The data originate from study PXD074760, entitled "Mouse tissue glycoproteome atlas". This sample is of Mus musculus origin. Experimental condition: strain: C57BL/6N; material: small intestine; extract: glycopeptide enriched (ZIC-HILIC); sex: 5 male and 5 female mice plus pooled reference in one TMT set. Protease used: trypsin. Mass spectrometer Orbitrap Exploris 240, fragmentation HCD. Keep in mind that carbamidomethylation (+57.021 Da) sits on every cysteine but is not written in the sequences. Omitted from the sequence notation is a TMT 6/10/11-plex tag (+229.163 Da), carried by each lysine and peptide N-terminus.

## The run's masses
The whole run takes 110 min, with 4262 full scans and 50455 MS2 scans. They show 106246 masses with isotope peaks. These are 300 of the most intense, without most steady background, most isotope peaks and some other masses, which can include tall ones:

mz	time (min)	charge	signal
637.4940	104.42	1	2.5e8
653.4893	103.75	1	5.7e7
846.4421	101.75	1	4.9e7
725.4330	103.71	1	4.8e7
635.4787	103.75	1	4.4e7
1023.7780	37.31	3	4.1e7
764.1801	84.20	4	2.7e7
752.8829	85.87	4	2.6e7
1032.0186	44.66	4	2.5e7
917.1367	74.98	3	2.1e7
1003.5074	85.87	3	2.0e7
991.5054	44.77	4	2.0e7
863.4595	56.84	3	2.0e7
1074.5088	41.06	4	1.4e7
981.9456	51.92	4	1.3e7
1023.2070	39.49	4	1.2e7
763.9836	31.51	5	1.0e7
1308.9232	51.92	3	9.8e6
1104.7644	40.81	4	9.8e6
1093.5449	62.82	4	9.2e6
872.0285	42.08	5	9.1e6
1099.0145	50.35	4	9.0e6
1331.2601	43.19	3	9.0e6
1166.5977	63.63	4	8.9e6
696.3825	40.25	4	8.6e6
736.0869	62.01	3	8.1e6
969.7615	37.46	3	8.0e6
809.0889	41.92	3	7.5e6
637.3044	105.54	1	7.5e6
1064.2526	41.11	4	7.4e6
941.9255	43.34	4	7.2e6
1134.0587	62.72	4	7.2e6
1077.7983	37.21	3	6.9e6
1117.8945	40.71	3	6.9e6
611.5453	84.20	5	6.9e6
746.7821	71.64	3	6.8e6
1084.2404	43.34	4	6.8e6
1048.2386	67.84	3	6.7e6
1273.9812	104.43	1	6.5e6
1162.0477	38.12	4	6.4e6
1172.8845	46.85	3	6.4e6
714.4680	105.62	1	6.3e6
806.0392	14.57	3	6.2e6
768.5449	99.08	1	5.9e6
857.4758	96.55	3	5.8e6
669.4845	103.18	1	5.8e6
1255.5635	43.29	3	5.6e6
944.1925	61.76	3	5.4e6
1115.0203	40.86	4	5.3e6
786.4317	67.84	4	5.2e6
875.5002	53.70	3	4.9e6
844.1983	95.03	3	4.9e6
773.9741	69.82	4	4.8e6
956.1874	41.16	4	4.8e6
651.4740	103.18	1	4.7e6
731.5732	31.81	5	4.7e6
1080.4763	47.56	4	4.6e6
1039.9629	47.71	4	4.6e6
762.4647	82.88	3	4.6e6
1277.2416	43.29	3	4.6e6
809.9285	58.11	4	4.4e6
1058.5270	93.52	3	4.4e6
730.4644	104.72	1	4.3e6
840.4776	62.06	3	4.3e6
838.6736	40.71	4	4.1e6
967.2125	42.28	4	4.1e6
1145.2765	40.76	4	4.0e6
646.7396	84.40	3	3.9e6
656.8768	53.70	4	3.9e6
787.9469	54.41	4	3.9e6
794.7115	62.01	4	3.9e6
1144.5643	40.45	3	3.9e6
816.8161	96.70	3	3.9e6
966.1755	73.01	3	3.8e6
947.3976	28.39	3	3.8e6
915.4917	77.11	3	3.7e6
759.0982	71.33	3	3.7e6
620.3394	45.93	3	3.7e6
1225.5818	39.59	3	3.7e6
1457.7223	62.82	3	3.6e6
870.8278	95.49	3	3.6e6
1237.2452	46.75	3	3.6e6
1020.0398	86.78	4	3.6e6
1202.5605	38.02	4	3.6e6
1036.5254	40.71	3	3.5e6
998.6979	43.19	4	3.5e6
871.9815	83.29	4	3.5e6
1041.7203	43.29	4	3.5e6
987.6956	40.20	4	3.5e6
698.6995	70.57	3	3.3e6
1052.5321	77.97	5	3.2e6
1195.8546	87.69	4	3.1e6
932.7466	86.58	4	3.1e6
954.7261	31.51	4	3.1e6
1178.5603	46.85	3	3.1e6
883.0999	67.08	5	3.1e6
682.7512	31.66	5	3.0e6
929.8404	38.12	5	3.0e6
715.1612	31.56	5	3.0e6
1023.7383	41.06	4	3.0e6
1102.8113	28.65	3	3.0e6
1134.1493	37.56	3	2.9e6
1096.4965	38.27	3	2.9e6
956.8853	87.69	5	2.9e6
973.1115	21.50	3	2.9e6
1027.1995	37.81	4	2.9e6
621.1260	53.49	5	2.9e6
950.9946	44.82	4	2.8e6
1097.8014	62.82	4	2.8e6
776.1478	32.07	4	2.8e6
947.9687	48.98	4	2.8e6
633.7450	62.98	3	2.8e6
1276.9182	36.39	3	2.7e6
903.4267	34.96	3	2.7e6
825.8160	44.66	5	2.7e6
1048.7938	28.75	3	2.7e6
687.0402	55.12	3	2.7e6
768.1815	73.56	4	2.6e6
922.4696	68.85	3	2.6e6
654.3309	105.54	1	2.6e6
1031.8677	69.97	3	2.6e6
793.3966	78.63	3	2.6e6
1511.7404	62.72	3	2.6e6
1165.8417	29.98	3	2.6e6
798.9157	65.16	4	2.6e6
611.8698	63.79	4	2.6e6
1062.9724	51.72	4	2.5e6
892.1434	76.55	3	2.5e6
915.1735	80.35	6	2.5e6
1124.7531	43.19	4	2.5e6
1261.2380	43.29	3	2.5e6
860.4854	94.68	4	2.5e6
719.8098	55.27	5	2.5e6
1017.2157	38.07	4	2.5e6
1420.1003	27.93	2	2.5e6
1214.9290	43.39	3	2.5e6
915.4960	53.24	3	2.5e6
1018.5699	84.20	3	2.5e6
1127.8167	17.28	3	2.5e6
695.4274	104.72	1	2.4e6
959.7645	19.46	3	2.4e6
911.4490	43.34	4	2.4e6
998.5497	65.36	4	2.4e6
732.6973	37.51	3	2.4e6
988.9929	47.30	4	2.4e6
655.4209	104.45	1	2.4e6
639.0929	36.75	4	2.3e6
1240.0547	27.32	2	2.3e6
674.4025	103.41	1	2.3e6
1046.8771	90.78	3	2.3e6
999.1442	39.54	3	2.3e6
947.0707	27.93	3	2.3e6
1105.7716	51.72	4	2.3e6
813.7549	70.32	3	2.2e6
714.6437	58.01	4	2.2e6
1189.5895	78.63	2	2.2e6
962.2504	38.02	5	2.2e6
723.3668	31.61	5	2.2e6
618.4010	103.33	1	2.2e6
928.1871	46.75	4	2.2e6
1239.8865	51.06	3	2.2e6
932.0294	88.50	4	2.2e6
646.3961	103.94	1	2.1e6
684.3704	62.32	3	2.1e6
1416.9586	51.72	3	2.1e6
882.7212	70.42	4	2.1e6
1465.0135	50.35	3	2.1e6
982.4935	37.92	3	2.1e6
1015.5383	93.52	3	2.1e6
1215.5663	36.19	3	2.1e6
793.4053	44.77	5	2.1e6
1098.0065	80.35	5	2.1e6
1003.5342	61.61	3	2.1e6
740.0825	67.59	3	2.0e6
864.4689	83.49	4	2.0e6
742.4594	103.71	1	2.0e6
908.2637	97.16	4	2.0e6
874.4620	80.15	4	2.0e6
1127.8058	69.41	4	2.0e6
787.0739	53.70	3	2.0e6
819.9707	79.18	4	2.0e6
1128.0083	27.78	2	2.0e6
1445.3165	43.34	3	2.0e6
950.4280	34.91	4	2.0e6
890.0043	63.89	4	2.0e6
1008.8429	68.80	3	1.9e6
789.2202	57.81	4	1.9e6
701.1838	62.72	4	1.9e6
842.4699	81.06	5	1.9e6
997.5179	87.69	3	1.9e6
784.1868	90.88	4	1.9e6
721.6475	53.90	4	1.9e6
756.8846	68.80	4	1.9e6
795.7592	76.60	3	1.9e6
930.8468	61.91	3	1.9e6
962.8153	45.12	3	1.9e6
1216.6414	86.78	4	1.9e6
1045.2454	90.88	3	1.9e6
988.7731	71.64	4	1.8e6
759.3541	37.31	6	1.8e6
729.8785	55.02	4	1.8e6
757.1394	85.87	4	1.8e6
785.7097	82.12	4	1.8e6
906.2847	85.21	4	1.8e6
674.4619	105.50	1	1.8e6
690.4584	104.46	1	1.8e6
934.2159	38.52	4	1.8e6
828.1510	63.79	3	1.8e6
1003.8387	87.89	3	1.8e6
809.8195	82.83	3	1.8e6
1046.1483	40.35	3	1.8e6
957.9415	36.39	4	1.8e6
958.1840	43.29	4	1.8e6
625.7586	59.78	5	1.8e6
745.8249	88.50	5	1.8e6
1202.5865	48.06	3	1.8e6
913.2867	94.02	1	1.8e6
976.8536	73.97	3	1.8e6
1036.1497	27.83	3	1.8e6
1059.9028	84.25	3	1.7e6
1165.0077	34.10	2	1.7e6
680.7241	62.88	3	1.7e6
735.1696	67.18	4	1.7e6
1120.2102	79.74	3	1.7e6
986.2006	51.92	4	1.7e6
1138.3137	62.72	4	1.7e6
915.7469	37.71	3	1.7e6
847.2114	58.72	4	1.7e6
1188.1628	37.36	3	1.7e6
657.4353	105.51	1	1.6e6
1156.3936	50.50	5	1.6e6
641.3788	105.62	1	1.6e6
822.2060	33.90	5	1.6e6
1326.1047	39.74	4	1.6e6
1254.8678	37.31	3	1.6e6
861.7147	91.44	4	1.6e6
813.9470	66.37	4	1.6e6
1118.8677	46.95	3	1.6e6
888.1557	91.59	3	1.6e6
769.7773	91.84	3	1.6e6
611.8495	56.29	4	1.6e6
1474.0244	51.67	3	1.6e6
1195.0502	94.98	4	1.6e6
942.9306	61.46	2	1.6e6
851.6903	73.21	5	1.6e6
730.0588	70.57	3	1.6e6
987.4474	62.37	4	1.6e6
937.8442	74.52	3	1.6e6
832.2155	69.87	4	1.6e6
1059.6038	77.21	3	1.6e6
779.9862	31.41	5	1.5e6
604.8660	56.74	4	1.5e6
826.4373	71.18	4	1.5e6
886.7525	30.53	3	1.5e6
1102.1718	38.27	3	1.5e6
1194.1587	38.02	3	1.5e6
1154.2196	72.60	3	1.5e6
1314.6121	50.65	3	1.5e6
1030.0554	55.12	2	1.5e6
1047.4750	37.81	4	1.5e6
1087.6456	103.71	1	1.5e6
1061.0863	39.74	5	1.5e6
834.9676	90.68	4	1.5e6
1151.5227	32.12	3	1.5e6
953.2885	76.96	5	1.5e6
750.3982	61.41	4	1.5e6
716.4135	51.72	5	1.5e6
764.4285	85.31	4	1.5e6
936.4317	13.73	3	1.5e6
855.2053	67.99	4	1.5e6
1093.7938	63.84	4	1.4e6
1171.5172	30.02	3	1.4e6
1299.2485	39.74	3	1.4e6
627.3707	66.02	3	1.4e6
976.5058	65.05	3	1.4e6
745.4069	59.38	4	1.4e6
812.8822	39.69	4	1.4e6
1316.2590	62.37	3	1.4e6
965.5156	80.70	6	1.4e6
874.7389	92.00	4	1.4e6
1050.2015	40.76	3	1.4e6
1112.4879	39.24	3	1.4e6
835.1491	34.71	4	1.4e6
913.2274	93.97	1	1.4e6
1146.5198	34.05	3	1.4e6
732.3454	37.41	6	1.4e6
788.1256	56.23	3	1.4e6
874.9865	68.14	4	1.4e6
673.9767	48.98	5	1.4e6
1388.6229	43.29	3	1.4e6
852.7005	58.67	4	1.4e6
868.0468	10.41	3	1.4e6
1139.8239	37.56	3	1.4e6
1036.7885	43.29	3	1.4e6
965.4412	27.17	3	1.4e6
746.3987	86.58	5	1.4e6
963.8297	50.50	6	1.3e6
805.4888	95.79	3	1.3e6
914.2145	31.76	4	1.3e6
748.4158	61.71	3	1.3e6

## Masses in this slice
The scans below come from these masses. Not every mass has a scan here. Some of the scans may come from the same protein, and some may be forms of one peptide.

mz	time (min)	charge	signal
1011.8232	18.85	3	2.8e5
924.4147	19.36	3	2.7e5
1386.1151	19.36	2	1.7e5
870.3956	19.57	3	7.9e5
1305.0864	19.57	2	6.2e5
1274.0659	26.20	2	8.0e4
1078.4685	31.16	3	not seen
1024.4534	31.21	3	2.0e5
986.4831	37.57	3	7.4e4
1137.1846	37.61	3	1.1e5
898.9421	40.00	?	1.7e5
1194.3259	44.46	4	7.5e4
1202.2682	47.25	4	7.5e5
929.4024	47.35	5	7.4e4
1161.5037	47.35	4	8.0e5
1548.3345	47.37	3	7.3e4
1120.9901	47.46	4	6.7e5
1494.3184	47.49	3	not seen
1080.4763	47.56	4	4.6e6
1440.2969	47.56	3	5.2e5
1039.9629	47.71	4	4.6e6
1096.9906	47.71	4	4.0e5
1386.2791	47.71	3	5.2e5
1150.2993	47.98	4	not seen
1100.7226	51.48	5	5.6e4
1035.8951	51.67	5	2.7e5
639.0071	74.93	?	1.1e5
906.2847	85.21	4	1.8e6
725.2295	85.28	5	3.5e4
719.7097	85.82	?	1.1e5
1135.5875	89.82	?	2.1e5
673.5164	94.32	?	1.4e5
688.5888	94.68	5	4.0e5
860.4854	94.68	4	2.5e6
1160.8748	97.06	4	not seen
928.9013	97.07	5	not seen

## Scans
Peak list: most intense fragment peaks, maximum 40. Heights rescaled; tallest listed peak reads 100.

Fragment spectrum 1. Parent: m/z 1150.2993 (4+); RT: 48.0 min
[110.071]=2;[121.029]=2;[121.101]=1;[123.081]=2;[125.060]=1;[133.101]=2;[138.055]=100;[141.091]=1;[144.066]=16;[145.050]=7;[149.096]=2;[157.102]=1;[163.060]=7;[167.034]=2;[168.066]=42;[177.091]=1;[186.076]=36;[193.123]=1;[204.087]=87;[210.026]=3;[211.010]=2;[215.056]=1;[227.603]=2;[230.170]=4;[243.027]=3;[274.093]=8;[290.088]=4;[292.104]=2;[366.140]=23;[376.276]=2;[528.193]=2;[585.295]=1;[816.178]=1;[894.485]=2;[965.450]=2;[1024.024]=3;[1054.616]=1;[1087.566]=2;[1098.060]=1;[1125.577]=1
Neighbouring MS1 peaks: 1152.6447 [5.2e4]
Ions assigned: no assignments
Leading candidate: not identified

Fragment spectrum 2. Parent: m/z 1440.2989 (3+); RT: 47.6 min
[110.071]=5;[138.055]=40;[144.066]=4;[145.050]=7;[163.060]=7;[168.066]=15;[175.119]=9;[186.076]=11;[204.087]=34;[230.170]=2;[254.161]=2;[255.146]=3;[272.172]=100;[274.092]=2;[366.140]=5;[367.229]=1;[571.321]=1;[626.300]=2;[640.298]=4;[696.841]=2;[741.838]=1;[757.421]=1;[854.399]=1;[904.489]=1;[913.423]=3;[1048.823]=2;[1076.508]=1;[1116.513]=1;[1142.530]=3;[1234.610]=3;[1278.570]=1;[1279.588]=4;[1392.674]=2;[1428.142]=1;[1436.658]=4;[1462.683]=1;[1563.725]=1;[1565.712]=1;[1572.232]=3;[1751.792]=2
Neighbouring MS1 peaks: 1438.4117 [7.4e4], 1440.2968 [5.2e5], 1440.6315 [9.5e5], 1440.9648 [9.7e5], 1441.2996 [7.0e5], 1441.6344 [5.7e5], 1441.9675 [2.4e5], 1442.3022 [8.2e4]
Ions assigned: no assignments
Leading candidate: no peptide assigned

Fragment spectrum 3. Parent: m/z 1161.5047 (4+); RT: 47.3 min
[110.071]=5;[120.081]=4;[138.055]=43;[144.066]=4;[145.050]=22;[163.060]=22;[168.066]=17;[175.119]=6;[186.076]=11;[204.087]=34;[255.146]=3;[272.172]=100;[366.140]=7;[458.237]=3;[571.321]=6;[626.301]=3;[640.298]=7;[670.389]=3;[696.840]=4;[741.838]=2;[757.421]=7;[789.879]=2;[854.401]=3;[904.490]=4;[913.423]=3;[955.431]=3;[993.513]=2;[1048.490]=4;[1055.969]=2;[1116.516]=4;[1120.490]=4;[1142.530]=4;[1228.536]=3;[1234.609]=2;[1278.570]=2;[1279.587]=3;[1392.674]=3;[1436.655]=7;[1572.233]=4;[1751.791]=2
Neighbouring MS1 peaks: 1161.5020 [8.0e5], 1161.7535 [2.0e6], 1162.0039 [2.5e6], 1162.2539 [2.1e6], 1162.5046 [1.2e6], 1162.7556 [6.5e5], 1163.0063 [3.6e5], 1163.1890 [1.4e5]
Ions assigned: no assignments
Leading candidate: no peptide assigned

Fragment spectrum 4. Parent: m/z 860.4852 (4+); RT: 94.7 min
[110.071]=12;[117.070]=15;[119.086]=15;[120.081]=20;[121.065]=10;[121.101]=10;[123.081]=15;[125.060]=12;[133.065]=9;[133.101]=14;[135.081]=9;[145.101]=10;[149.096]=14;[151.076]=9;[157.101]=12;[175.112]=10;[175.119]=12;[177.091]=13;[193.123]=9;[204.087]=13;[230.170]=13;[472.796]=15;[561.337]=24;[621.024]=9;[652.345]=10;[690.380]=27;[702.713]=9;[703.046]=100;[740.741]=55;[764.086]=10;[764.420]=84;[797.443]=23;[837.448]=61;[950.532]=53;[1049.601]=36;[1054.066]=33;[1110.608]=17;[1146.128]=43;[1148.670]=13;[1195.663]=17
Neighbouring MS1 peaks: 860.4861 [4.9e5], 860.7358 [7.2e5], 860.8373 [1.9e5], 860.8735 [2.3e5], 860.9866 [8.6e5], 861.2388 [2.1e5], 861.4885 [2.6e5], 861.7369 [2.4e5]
Ions assigned: immonium F 120.081, y1 175.119, tag ion 230.170, b4++ 472.796, y5 561.337, b10+++ 621.024, b7++ 652.345, y6 690.380, b12+++ 703.046, b13+++ 740.741, b14+++ 764.420, b15+++ 797.443, y7 837.448, y8 950.532, y9 1049.601, b12++ 1054.066, b13++ 1110.608, b14++ 1146.128, y10 1148.670, b15++ 1195.663
Leading candidate: IKEDEDDKTVMDLAVVLFETATLR 0.99
Source protein: Endoplasmin (Hsp90b1, P08113)

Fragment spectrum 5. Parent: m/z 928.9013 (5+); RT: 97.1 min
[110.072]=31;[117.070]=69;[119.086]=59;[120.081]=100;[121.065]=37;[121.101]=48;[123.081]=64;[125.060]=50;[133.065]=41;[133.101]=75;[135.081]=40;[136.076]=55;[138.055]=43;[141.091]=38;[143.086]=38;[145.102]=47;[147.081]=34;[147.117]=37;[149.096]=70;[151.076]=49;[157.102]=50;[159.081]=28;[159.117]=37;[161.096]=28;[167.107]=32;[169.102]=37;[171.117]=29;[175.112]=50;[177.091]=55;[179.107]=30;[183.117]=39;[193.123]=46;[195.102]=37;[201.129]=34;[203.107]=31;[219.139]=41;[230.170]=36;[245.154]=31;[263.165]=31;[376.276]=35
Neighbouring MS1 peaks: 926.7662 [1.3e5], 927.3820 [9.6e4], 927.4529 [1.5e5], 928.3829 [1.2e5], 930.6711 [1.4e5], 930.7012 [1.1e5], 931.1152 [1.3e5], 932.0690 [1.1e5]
Ions assigned: immonium F 120.081, immonium Y 136.076, tag ion 230.170, y1 376.276
Leading candidate: MTEAQEDGQSTSELIGQFGVGFYSAFLVADKVIVTSK 0.60
Source protein: Endoplasmin (Hsp90b1, P08113), if the peptide is right

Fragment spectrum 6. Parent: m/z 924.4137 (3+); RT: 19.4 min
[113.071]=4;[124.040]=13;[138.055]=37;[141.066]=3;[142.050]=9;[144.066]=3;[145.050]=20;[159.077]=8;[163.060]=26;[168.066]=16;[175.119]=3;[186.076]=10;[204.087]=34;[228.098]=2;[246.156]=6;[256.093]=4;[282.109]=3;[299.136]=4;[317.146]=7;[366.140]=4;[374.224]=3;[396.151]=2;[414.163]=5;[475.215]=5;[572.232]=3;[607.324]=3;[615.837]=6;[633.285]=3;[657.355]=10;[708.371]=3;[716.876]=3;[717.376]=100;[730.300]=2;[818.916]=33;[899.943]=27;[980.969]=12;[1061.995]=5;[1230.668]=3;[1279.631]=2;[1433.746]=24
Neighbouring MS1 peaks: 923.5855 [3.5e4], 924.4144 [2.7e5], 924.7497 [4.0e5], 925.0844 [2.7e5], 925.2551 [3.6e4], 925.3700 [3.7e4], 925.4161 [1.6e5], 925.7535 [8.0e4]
Ions assigned: ox HexNAc fragment 138.055, ox HexNAc fragment 144.066, ox HexNAc-2H2O 168.066, y1 175.119, ox HexNAc-H2O 186.076, ox HexNAc 204.087, y2 246.156, ox HexHexNAc 366.140, b2 374.224, Y0++ 615.837, Y1++ 717.376, Y2++ 818.916, Y3++ 899.943, Y4++ 980.969, Y5++ 1061.995, Y0 1230.668, Y1 1433.746
Leading candidate: GSPANVTEAR with an N-glycan of about 1541 Da, composition not settled 0.90
Source protein: Phospholipid phosphatase 2 (Plpp2, Q9DAX2)

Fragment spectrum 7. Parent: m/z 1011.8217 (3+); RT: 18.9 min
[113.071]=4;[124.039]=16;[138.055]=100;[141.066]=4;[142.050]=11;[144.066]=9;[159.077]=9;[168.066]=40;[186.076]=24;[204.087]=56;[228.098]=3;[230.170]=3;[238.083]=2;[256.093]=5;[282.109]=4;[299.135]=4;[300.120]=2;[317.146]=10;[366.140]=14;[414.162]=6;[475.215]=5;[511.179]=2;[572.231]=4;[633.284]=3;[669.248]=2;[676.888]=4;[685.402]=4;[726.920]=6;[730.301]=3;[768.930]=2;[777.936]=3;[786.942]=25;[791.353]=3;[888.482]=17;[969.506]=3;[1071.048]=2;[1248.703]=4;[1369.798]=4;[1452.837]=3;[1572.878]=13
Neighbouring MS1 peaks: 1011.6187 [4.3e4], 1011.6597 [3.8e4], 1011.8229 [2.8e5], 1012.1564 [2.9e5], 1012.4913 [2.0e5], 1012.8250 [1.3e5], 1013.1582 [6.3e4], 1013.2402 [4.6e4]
Ions assigned: no assignments
Leading candidate: unidentified

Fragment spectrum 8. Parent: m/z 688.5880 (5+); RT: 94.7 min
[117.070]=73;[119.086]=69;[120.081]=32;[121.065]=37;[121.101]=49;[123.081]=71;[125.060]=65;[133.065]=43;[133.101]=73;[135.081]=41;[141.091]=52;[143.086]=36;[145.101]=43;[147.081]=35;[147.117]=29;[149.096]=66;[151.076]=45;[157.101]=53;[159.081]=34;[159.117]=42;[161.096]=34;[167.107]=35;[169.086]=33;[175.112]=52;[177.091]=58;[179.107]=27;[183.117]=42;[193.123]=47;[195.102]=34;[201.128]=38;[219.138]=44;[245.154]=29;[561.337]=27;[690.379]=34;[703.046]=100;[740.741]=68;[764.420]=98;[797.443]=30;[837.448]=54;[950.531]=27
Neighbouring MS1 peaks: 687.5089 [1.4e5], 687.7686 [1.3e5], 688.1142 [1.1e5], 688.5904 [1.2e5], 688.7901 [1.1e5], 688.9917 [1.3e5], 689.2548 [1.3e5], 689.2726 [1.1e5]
The same neutral mass as scan 4, in a different charge state and at about the same time. Recurring here: scan 4's b12+++, b13+++, b14+++, b15+++, y5, y6, y7 and y8.
Ions assigned: immonium F 120.081, y5 561.337, y6 690.379, b12+++ 703.046, b13+++ 740.741, b14+++ 764.420, b15+++ 797.443, y7 837.448, y8 950.531
Leading candidate: IKEDEDDKTVMDLAVVLFETATLR 0.90
Source protein: Endoplasmin (Hsp90b1, P08113)

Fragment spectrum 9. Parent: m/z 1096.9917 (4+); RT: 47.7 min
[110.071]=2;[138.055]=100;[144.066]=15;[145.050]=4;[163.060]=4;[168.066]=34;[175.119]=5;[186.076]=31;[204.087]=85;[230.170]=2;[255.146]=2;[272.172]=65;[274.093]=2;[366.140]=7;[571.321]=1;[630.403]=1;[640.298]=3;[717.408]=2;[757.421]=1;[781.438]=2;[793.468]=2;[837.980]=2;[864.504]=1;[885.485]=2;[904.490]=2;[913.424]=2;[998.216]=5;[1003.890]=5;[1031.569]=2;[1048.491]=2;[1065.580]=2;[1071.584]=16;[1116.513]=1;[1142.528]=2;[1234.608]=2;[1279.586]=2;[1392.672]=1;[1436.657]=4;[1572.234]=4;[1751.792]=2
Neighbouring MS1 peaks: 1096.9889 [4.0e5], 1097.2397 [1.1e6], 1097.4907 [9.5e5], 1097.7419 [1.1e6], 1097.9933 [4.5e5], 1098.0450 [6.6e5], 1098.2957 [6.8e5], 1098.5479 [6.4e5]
Ions assigned: no assignments
Leading candidate: not identified

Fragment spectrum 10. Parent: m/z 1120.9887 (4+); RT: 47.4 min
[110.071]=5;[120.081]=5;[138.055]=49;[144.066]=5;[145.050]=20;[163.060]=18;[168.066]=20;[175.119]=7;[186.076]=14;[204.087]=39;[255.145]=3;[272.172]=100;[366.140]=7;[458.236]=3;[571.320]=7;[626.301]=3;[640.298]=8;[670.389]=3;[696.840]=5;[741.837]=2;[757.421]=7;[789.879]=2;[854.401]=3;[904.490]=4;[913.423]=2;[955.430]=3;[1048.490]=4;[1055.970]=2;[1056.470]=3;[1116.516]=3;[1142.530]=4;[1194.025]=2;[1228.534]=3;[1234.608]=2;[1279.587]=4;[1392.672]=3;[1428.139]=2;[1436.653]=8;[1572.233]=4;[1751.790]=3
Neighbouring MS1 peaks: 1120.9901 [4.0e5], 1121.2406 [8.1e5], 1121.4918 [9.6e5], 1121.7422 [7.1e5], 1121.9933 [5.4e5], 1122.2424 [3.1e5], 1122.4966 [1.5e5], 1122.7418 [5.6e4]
Ions assigned: no assignments
Leading candidate: no reliable match

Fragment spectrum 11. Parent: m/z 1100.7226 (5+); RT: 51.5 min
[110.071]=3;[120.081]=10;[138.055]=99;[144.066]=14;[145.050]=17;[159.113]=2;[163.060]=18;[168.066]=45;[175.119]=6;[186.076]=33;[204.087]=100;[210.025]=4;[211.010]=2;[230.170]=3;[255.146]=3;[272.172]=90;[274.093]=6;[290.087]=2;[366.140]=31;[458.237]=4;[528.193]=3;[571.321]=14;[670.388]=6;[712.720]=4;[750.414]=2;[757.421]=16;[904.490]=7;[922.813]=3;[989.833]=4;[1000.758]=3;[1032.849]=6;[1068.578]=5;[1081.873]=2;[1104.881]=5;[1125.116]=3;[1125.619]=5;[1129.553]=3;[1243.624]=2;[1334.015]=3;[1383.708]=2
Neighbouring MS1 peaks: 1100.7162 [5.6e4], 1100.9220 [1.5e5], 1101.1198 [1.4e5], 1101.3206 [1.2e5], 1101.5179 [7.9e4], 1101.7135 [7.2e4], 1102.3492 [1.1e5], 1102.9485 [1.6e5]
Ions assigned: no assignments
Leading candidate: unidentified

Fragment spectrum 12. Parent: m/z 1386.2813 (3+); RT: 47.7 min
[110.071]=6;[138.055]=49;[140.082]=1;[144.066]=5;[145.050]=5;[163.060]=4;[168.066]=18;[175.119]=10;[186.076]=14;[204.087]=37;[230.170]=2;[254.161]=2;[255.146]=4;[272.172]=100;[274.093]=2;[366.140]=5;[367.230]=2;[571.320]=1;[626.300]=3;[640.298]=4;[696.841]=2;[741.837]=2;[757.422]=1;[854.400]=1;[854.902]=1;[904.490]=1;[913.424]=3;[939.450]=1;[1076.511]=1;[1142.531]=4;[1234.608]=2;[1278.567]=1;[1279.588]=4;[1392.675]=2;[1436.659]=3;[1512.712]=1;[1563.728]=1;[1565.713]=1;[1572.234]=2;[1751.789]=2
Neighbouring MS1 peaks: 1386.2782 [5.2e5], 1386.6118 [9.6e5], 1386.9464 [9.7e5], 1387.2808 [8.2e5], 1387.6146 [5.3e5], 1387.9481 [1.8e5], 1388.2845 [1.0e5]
Ions assigned: no assignments
Leading candidate: none found

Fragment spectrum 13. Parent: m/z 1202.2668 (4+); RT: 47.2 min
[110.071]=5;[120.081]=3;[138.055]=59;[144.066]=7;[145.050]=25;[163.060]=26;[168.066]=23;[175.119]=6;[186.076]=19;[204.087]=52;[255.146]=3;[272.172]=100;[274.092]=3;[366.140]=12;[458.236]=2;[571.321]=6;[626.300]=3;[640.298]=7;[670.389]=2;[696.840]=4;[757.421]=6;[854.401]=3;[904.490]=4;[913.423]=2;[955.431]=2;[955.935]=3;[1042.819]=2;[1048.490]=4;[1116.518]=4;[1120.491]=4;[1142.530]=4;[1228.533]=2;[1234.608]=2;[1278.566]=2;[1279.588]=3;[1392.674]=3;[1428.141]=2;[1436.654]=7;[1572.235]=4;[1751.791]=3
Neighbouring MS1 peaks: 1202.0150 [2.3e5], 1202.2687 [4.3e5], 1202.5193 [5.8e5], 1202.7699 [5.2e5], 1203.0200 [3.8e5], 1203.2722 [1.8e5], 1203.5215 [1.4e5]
Ions assigned: no assignments
Leading candidate: no reliable match

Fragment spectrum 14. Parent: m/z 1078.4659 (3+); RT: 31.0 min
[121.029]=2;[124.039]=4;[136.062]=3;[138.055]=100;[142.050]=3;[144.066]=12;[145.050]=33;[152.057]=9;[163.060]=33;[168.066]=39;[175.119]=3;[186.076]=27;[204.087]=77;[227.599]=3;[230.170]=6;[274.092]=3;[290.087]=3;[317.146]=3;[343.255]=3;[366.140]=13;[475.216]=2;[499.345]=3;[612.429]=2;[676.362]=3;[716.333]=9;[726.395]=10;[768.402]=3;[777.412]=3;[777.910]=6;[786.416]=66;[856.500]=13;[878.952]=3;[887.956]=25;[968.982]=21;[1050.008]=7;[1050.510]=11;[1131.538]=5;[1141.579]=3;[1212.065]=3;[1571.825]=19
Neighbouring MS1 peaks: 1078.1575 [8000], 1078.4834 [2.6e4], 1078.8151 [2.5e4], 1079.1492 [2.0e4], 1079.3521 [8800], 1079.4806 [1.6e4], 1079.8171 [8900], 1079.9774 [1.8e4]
Ions assigned: ox HexNAc fragment 138.055, ox HexNAc fragment 144.066, ox HexNAc-2H2O 168.066, y1 175.119, ox HexNAc-H2O 186.076, ox HexNAc 204.087, tag ion 230.170, b1 343.255, ox HexHexNAc 366.140, b3 499.345, b4 612.429, Y1++ 786.416, b6 856.500, Y2++ 887.956, Y3++ 968.982, Y4++ 1050.008, Y4++ M+1 1050.510, Y1 1571.825
Leading candidate: LGVIEDHSN[Glycan:HexNAc2Hex9]R 0.90
Source protein: Endoplasmin (Hsp90b1, P08113)

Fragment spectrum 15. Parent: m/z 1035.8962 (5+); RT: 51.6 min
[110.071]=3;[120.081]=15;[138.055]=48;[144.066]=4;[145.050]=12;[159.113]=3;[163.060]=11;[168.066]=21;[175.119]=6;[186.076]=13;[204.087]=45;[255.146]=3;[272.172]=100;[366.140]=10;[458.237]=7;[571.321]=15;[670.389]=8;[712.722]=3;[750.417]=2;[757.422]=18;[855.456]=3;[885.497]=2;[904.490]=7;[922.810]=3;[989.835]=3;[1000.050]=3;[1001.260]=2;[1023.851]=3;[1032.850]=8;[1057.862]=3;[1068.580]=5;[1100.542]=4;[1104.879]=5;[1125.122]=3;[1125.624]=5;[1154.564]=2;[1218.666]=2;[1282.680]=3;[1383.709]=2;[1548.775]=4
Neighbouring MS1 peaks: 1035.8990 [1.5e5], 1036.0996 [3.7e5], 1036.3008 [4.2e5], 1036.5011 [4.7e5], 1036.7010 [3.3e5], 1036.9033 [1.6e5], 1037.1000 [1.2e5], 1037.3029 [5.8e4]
Ions assigned: no assignments
Leading candidate: none found

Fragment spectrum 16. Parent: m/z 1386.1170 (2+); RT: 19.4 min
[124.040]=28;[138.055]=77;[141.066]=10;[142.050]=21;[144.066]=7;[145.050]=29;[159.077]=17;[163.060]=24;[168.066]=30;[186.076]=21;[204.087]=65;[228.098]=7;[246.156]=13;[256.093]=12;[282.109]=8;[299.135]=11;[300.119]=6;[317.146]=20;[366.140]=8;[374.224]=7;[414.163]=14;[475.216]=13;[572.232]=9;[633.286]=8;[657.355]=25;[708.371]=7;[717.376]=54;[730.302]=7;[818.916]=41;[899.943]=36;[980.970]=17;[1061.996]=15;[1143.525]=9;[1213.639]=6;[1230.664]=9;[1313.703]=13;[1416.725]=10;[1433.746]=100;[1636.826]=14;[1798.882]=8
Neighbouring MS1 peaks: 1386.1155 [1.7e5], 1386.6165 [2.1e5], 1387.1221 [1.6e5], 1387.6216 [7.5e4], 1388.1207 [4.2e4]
Ions assigned: ox HexNAc fragment 138.055, ox HexNAc fragment 144.066, ox HexNAc-2H2O 168.066, ox HexNAc-H2O 186.076, ox HexNAc 204.087, y2 246.156, ox HexHexNAc 366.140, b2 374.224, Y1++ 717.376, Y2++ 818.916, Y3++ 899.943, Y4++ 980.970, Y5++ 1061.996, Y0 1230.664, Y1 1433.746, Y2 1636.826, Y3 1798.882
Leading candidate: GSPANVTEAR with an N-glycan of about 1541 Da, composition not settled 0.90
Source protein: Phospholipid phosphatase 2 (Plpp2, Q9DAX2)

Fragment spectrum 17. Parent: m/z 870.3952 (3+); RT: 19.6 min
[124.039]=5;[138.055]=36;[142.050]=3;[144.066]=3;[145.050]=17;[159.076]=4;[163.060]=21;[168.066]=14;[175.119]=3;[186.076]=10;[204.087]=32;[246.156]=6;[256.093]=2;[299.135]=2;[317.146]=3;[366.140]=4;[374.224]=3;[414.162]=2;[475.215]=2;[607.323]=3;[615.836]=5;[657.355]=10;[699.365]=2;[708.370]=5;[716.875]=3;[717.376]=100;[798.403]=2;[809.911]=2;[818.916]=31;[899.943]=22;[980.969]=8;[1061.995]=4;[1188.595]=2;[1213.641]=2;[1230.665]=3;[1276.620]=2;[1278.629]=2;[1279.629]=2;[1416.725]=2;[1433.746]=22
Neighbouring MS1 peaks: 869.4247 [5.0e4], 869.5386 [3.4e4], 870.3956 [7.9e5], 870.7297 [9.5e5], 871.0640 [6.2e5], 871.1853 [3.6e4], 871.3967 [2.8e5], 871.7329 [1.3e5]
Ions assigned: ox HexNAc fragment 138.055, ox HexNAc fragment 144.066, ox HexNAc-2H2O 168.066, y1 175.119, ox HexNAc-H2O 186.076, ox HexNAc 204.087, y2 246.156, ox HexHexNAc 366.140, b2 374.224, Y0++ 615.836, Y1++ 717.376, Y2++ 818.916, Y3++ 899.943, Y4++ 980.969, Y5++ 1061.995, Y0 1230.665, Y1 1433.746
Leading candidate: GSPANVTEAR carrying about 1379 Da of N-glycan of unsettled composition 0.90
Source protein: Phospholipid phosphatase 2 (Plpp2, Q9DAX2)

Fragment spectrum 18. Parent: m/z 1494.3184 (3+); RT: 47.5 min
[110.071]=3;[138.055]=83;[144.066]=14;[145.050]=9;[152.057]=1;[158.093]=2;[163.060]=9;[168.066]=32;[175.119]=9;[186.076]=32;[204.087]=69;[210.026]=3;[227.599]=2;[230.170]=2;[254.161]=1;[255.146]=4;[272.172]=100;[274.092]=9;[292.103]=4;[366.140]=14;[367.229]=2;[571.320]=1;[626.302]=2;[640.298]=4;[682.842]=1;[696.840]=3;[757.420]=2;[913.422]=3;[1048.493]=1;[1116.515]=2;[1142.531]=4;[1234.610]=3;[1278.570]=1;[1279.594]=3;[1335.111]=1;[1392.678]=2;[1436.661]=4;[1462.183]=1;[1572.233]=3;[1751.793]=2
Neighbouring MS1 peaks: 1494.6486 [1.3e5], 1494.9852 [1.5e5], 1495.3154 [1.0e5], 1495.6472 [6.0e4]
Ions assigned: no assignments
Leading candidate: unassigned

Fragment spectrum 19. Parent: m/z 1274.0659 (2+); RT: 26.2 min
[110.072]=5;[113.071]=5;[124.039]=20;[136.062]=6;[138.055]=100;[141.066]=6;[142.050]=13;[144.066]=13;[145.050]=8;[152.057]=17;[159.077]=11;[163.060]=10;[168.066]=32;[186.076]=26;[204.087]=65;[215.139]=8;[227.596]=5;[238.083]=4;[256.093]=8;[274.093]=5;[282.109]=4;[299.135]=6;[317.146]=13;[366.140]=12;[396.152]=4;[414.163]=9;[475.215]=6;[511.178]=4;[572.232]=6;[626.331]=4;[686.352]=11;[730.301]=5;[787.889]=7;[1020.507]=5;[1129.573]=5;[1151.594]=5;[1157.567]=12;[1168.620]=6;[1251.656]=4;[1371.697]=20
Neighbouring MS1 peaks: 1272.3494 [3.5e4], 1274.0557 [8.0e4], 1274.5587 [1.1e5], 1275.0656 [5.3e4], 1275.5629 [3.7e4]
Ions assigned: no assignments
Leading candidate: none found

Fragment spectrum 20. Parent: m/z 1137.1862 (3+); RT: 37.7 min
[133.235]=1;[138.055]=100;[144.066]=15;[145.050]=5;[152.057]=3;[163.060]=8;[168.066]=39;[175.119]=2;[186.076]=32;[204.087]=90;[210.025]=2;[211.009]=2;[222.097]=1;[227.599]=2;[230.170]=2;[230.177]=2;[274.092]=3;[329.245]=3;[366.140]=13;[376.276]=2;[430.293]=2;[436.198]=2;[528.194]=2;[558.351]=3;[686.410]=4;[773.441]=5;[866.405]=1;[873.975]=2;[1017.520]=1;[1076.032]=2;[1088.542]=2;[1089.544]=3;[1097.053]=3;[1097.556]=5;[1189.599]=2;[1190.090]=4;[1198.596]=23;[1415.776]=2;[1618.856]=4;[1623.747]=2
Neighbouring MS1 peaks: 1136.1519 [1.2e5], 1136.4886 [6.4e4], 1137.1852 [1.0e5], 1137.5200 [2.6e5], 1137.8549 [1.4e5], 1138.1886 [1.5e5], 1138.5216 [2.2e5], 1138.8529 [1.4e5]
Ions assigned: ox HexNAc fragment 138.055, ox HexNAc fragment 144.066, ox HexNAc-2H2O 168.066, y1 175.119, ox HexNAc-H2O 186.076, ox HexNAc 204.087, tag ion 230.170, ox HexHexNAc 366.140, b2 430.293, y3 436.198, ox Hex2HexNAc 528.194, b3 558.351, b4 686.410, b5 773.441, Y0++ 1097.053, Y0++ M+1 1097.556, b9 1189.599, Y1++ 1198.596
Leading candidate: VTQQSPTSMNQVNLTCR carrying about 1216 Da of N-glycan of unsettled composition 0.90
Source protein: Tyrosine-protein phosphatase non-receptor type substrate 1 (Sirpa, P97797)

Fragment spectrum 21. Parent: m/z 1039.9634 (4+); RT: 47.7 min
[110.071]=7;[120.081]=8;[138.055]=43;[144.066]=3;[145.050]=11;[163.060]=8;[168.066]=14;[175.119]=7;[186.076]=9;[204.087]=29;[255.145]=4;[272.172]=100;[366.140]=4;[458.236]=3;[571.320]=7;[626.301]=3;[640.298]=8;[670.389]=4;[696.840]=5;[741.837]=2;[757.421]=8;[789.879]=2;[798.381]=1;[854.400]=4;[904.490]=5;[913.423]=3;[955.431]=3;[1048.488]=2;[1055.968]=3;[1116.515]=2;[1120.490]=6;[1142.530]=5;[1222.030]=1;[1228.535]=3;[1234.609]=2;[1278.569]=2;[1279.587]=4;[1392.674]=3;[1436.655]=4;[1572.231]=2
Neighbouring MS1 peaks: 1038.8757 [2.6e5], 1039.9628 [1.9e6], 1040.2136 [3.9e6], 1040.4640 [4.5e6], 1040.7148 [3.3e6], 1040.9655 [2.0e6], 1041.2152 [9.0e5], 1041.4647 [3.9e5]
Ions assigned: no assignments
Leading candidate: no confident match

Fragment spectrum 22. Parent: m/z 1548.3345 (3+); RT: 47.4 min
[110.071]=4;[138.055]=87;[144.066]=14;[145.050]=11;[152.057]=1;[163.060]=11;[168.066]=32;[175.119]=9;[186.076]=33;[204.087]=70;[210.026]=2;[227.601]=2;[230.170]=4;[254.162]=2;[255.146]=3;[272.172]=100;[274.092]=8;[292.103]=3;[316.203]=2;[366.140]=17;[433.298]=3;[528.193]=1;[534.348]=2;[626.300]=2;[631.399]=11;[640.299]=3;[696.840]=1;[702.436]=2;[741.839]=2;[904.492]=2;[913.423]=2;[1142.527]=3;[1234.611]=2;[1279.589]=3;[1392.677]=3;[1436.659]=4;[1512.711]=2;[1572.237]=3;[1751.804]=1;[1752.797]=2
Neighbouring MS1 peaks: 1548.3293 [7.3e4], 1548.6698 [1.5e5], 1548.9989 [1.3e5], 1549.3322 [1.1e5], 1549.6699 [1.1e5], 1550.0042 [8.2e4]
Ions assigned: no assignments
Leading candidate: unknown

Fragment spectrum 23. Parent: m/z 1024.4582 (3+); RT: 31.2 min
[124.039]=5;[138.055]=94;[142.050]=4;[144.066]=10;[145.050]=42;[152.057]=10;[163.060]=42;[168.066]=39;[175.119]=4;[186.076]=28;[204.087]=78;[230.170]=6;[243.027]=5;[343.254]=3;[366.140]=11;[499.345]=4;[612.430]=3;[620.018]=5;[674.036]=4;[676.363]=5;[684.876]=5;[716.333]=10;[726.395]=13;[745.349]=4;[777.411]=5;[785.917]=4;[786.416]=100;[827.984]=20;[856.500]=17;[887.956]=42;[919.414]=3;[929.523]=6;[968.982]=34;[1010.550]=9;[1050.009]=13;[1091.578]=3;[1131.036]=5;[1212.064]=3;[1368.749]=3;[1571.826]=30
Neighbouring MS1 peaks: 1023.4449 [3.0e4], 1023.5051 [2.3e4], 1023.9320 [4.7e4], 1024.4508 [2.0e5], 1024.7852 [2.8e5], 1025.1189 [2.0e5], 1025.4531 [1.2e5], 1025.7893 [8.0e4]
Ions assigned: ox HexNAc fragment 138.055, ox HexNAc fragment 144.066, ox HexNAc-2H2O 168.066, y1 175.119, ox HexNAc-H2O 186.076, ox HexNAc 204.087, tag ion 230.170, b1 343.254, ox HexHexNAc 366.140, b3 499.345, b4 612.430, Y0++ 684.876, Y1++ 786.416, b6 856.500, Y2++ 887.956, Y3++ 968.982, Y4++ 1050.009, Y5++ 1131.036, Y0 1368.749, Y1 1571.826
Leading candidate: LGVIEDHSNR, glycosylated (about 1703 Da of glycan, composition uncertain) 0.90
Source protein: Endoplasmin (Hsp90b1, P08113)

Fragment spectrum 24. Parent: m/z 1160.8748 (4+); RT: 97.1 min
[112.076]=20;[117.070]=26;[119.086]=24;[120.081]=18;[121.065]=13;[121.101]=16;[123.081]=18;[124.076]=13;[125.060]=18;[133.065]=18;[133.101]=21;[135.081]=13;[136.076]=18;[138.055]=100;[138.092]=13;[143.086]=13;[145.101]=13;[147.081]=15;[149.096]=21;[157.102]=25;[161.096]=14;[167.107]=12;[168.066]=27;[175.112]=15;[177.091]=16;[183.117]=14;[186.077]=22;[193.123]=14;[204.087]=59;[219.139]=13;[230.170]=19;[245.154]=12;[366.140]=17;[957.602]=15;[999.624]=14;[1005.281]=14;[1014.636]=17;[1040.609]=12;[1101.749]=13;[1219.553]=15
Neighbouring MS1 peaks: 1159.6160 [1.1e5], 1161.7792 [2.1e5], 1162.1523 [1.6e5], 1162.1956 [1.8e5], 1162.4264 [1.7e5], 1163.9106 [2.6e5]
Ions assigned: immonium F 120.081, immonium Y 136.076, tag ion 230.170, b9 1219.553
Leading candidate: MTEAQEDGQSTSELIGQFGVGFYSAFLVADKVIVTSK 0.60
Source protein: Endoplasmin (Hsp90b1, P08113), if the peptide is right

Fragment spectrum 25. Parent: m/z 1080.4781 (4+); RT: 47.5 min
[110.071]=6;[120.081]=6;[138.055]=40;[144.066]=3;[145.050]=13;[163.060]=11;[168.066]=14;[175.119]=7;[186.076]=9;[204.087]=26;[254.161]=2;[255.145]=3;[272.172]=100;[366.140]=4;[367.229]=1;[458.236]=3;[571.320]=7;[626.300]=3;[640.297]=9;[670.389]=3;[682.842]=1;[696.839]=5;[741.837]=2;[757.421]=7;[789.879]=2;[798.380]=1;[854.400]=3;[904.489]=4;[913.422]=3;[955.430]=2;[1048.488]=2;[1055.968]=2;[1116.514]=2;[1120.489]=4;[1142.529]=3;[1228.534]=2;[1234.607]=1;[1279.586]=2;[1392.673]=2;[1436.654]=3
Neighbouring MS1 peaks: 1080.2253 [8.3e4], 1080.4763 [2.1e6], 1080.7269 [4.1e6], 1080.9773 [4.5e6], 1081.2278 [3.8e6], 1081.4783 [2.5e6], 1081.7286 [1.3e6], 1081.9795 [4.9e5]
Ions assigned: no assignments
Leading candidate: unknown

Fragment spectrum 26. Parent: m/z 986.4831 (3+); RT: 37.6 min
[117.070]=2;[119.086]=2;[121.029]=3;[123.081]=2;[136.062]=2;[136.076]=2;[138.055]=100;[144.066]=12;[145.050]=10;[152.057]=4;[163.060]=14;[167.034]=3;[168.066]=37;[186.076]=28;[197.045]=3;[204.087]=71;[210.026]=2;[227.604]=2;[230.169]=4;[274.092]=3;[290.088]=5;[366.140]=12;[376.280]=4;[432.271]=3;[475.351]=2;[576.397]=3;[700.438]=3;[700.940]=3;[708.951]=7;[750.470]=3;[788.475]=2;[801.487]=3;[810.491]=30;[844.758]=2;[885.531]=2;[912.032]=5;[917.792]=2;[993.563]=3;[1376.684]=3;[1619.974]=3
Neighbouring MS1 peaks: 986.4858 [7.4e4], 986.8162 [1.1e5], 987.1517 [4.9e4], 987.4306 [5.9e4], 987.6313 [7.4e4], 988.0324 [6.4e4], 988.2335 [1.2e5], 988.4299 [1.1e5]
Ions assigned: ox HexNAc fragment 138.055, ox HexNAc fragment 144.066, ox HexNAc-2H2O 168.066, ox HexNAc-H2O 186.076, ox HexNAc 204.087, tag ion 230.169, ox HexHexNAc 366.140, y1 376.280, b2 432.271, y2 475.351, y3 576.397, Y0++ 708.951, Y1++ 810.491, Y2++ 912.032, Y1 1619.974
Leading candidate: TTPVNVTVK, glycosylated (about 1541 Da of glycan, composition uncertain) 0.90
Source protein: Mucin-19 (Muc19, Q6PZE0)

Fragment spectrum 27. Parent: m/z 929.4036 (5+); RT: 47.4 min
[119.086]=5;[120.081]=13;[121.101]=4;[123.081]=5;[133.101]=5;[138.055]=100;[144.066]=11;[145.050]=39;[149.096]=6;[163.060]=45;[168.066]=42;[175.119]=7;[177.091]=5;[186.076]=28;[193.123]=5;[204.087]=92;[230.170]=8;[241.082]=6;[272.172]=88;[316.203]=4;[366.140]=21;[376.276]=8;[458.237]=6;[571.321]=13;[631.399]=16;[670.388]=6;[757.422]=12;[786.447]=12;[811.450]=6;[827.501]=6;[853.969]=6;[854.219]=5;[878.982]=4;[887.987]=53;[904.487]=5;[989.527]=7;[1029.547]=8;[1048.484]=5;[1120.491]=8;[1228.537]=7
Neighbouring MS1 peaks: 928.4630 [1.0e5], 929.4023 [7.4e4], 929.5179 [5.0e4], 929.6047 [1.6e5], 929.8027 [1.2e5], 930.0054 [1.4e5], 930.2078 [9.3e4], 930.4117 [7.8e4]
Ions assigned: no assignments
Leading candidate: no confident match

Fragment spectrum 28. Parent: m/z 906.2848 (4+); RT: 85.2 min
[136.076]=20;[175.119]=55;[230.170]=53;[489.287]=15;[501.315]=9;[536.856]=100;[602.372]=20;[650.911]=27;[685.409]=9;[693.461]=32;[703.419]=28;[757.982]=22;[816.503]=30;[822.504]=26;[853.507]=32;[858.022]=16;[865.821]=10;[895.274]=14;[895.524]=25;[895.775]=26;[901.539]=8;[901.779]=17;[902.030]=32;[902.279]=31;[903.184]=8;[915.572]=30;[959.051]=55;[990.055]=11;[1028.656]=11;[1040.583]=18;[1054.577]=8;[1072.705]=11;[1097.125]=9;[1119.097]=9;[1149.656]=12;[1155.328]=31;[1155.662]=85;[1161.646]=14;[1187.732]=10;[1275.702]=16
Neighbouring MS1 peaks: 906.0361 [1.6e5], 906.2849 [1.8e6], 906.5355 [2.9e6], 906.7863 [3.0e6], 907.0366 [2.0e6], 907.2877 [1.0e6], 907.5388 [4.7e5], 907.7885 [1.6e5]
Ions assigned: immonium Y 136.076, y1 175.119, tag ion 230.170, b3 489.287, y4 501.315, y7++ 536.856, b4 602.372, y9++ 650.911, b5-H2O 685.409, b9++ 693.461, b5 703.419, b10++ 757.982, b6 816.503, b11++ 822.504, y12++ 853.507, b12++ 858.022, b13++ 901.539, parent-H2O++++ 901.779, parent-NH3++++ 902.030, parent-NH3++++ M+1 902.279, y19+++ 903.184, b7 915.572, b14++ 959.051, y15++ 990.055, b8 1028.656, b15++ 1040.583, y16++ 1054.577, y7 1072.705, b16++ 1097.125, y17++ 1119.097, b17++ 1161.646, y8 1187.732, b19++ 1275.702
Leading candidate: GTTITLVLKEEASDYLELDTIKNLVR 0.99
Source protein: Endoplasmin (Hsp90b1, P08113)

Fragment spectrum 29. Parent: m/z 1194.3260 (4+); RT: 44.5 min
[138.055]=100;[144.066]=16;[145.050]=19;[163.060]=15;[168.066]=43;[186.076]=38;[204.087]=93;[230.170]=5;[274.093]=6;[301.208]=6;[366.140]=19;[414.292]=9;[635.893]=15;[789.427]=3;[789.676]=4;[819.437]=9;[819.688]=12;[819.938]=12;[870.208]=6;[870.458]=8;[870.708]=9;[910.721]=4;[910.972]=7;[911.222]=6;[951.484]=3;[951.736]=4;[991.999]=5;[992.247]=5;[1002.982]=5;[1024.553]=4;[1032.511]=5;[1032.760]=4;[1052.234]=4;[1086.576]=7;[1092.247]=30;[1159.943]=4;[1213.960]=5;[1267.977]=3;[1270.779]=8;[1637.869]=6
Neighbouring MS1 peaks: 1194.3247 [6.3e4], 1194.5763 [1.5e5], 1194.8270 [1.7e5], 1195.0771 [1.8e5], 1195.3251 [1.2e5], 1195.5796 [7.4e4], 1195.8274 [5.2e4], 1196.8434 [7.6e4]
Ions assigned: no assignments
Leading candidate: unassigned

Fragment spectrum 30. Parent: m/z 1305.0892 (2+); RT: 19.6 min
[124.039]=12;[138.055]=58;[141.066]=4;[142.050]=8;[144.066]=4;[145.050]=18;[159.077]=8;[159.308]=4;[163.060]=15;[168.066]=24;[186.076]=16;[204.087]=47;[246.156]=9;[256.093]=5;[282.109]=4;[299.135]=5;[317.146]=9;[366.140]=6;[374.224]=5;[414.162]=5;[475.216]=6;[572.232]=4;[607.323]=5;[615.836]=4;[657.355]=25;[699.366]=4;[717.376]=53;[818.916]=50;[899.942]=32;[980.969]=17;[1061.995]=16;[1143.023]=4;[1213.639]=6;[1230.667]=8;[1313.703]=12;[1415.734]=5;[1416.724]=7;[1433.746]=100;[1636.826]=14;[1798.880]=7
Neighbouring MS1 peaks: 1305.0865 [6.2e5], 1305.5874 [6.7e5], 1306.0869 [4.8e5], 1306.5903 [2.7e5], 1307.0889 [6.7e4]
Ions assigned: ox HexNAc fragment 138.055, ox HexNAc fragment 144.066, ox HexNAc-2H2O 168.066, ox HexNAc-H2O 186.076, ox HexNAc 204.087, y2 246.156, ox HexHexNAc 366.140, b2 374.224, Y0++ 615.836, Y1++ 717.376, Y2++ 818.916, Y3++ 899.942, Y4++ 980.969, Y5++ 1061.995, Y0 1230.667, Y1 1433.746, Y2 1636.826, Y3 1798.880
Leading candidate: GSPANVTEAR, glycosylated (about 1379 Da of glycan, composition uncertain) 0.90
Source protein: Phospholipid phosphatase 2 (Plpp2, Q9DAX2)

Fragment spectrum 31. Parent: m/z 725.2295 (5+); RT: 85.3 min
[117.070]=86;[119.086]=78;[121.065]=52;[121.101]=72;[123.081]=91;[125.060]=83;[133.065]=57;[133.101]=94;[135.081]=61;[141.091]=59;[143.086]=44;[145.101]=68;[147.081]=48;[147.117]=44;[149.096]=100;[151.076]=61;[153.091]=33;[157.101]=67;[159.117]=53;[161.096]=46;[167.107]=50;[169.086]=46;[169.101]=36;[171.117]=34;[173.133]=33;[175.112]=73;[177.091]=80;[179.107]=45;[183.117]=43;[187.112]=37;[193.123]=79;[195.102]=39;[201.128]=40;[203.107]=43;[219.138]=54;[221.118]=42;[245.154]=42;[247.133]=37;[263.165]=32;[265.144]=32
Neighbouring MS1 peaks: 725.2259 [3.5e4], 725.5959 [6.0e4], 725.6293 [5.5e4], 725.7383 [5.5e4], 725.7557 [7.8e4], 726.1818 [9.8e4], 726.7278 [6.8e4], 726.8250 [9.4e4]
Ions assigned: no assignments
Leading candidate: GTTITLVLKEEASDYLELDTIKNLVR 0.60 or RPPPPRPVAPPARPAPPQRPPPPSGARSPAPAR 0.15
Source protein: Endoplasmin (Hsp90b1, P08113), if the peptide is right

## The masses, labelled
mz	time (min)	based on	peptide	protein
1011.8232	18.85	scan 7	no label	-
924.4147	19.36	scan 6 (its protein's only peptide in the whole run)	GSPANVTEAR, glycosylated (about 1541 Da of glycan, composition uncertain)	Plpp2 (rests on one peptide)
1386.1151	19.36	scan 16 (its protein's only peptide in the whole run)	GSPANVTEAR, glycosylated (about 1541 Da of glycan, composition uncertain)	Plpp2 (rests on one peptide)
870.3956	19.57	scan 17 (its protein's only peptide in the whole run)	GSPANVTEAR with an N-glycan of about 1379 Da, composition not settled	Plpp2 (rests on one peptide)
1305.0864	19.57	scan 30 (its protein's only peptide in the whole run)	GSPANVTEAR with an N-glycan of about 1379 Da, composition not settled	Plpp2 (rests on one peptide)
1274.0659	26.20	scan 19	no label	-
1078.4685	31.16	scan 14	LGVIEDHSN[Glycan:HexNAc2Hex9]R	Hsp90b1
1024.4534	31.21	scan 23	LGVIEDHSNR, glycosylated (about 1703 Da of glycan, composition uncertain)	Hsp90b1
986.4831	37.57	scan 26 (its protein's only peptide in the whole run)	TTPVNVTVK, glycosylated (about 1541 Da of glycan, composition uncertain)	Muc19 (rests on one peptide)
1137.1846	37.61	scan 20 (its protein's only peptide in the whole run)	VTQQSPTSMNQVNLTCR carrying about 1216 Da of N-glycan of unsettled composition	Sirpa (rests on one peptide)
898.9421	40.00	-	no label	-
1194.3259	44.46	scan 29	no label	-
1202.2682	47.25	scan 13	no label	-
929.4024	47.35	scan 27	no label	-
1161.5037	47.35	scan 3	no label	-
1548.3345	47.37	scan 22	no label	-
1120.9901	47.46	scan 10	no label	-
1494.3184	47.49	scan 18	no label	-
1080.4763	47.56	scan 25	no label	-
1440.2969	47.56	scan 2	no label	-
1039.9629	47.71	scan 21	no label	-
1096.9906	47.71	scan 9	no label	-
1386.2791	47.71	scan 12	no label	-
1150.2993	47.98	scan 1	no label	-
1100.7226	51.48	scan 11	no label	-
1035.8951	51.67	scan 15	no label	-
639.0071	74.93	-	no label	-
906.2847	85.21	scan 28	GTTITLVLKEEASDYLELDTIKNLVR	Hsp90b1
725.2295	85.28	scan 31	GTTITLVLKEEASDYLELDTIKNLVR (uncertain)	Hsp90b1, if the peptide is right
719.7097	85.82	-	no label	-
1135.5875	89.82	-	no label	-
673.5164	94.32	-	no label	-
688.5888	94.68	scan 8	IKEDEDDKTVMDLAVVLFETATLR	Hsp90b1
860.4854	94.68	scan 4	IKEDEDDKTVMDLAVVLFETATLR	Hsp90b1
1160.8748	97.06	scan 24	MTEAQEDGQSTSELIGQFGVGFYSAFLVADKVIVTSK (uncertain)	Hsp90b1, if the peptide is right
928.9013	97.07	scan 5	MTEAQEDGQSTSELIGQFGVGFYSAFLVADKVIVTSK (uncertain)	Hsp90b1, if the peptide is right

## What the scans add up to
- Scans 4, 8, 14, 23 and 28: 3 peptides of Endoplasmin (Hsp90b1, P08113). These scans cover residues 244-269, 494-503 and 701-724 of its 802 residues. Scans 5, 24 and 31 may belong here too.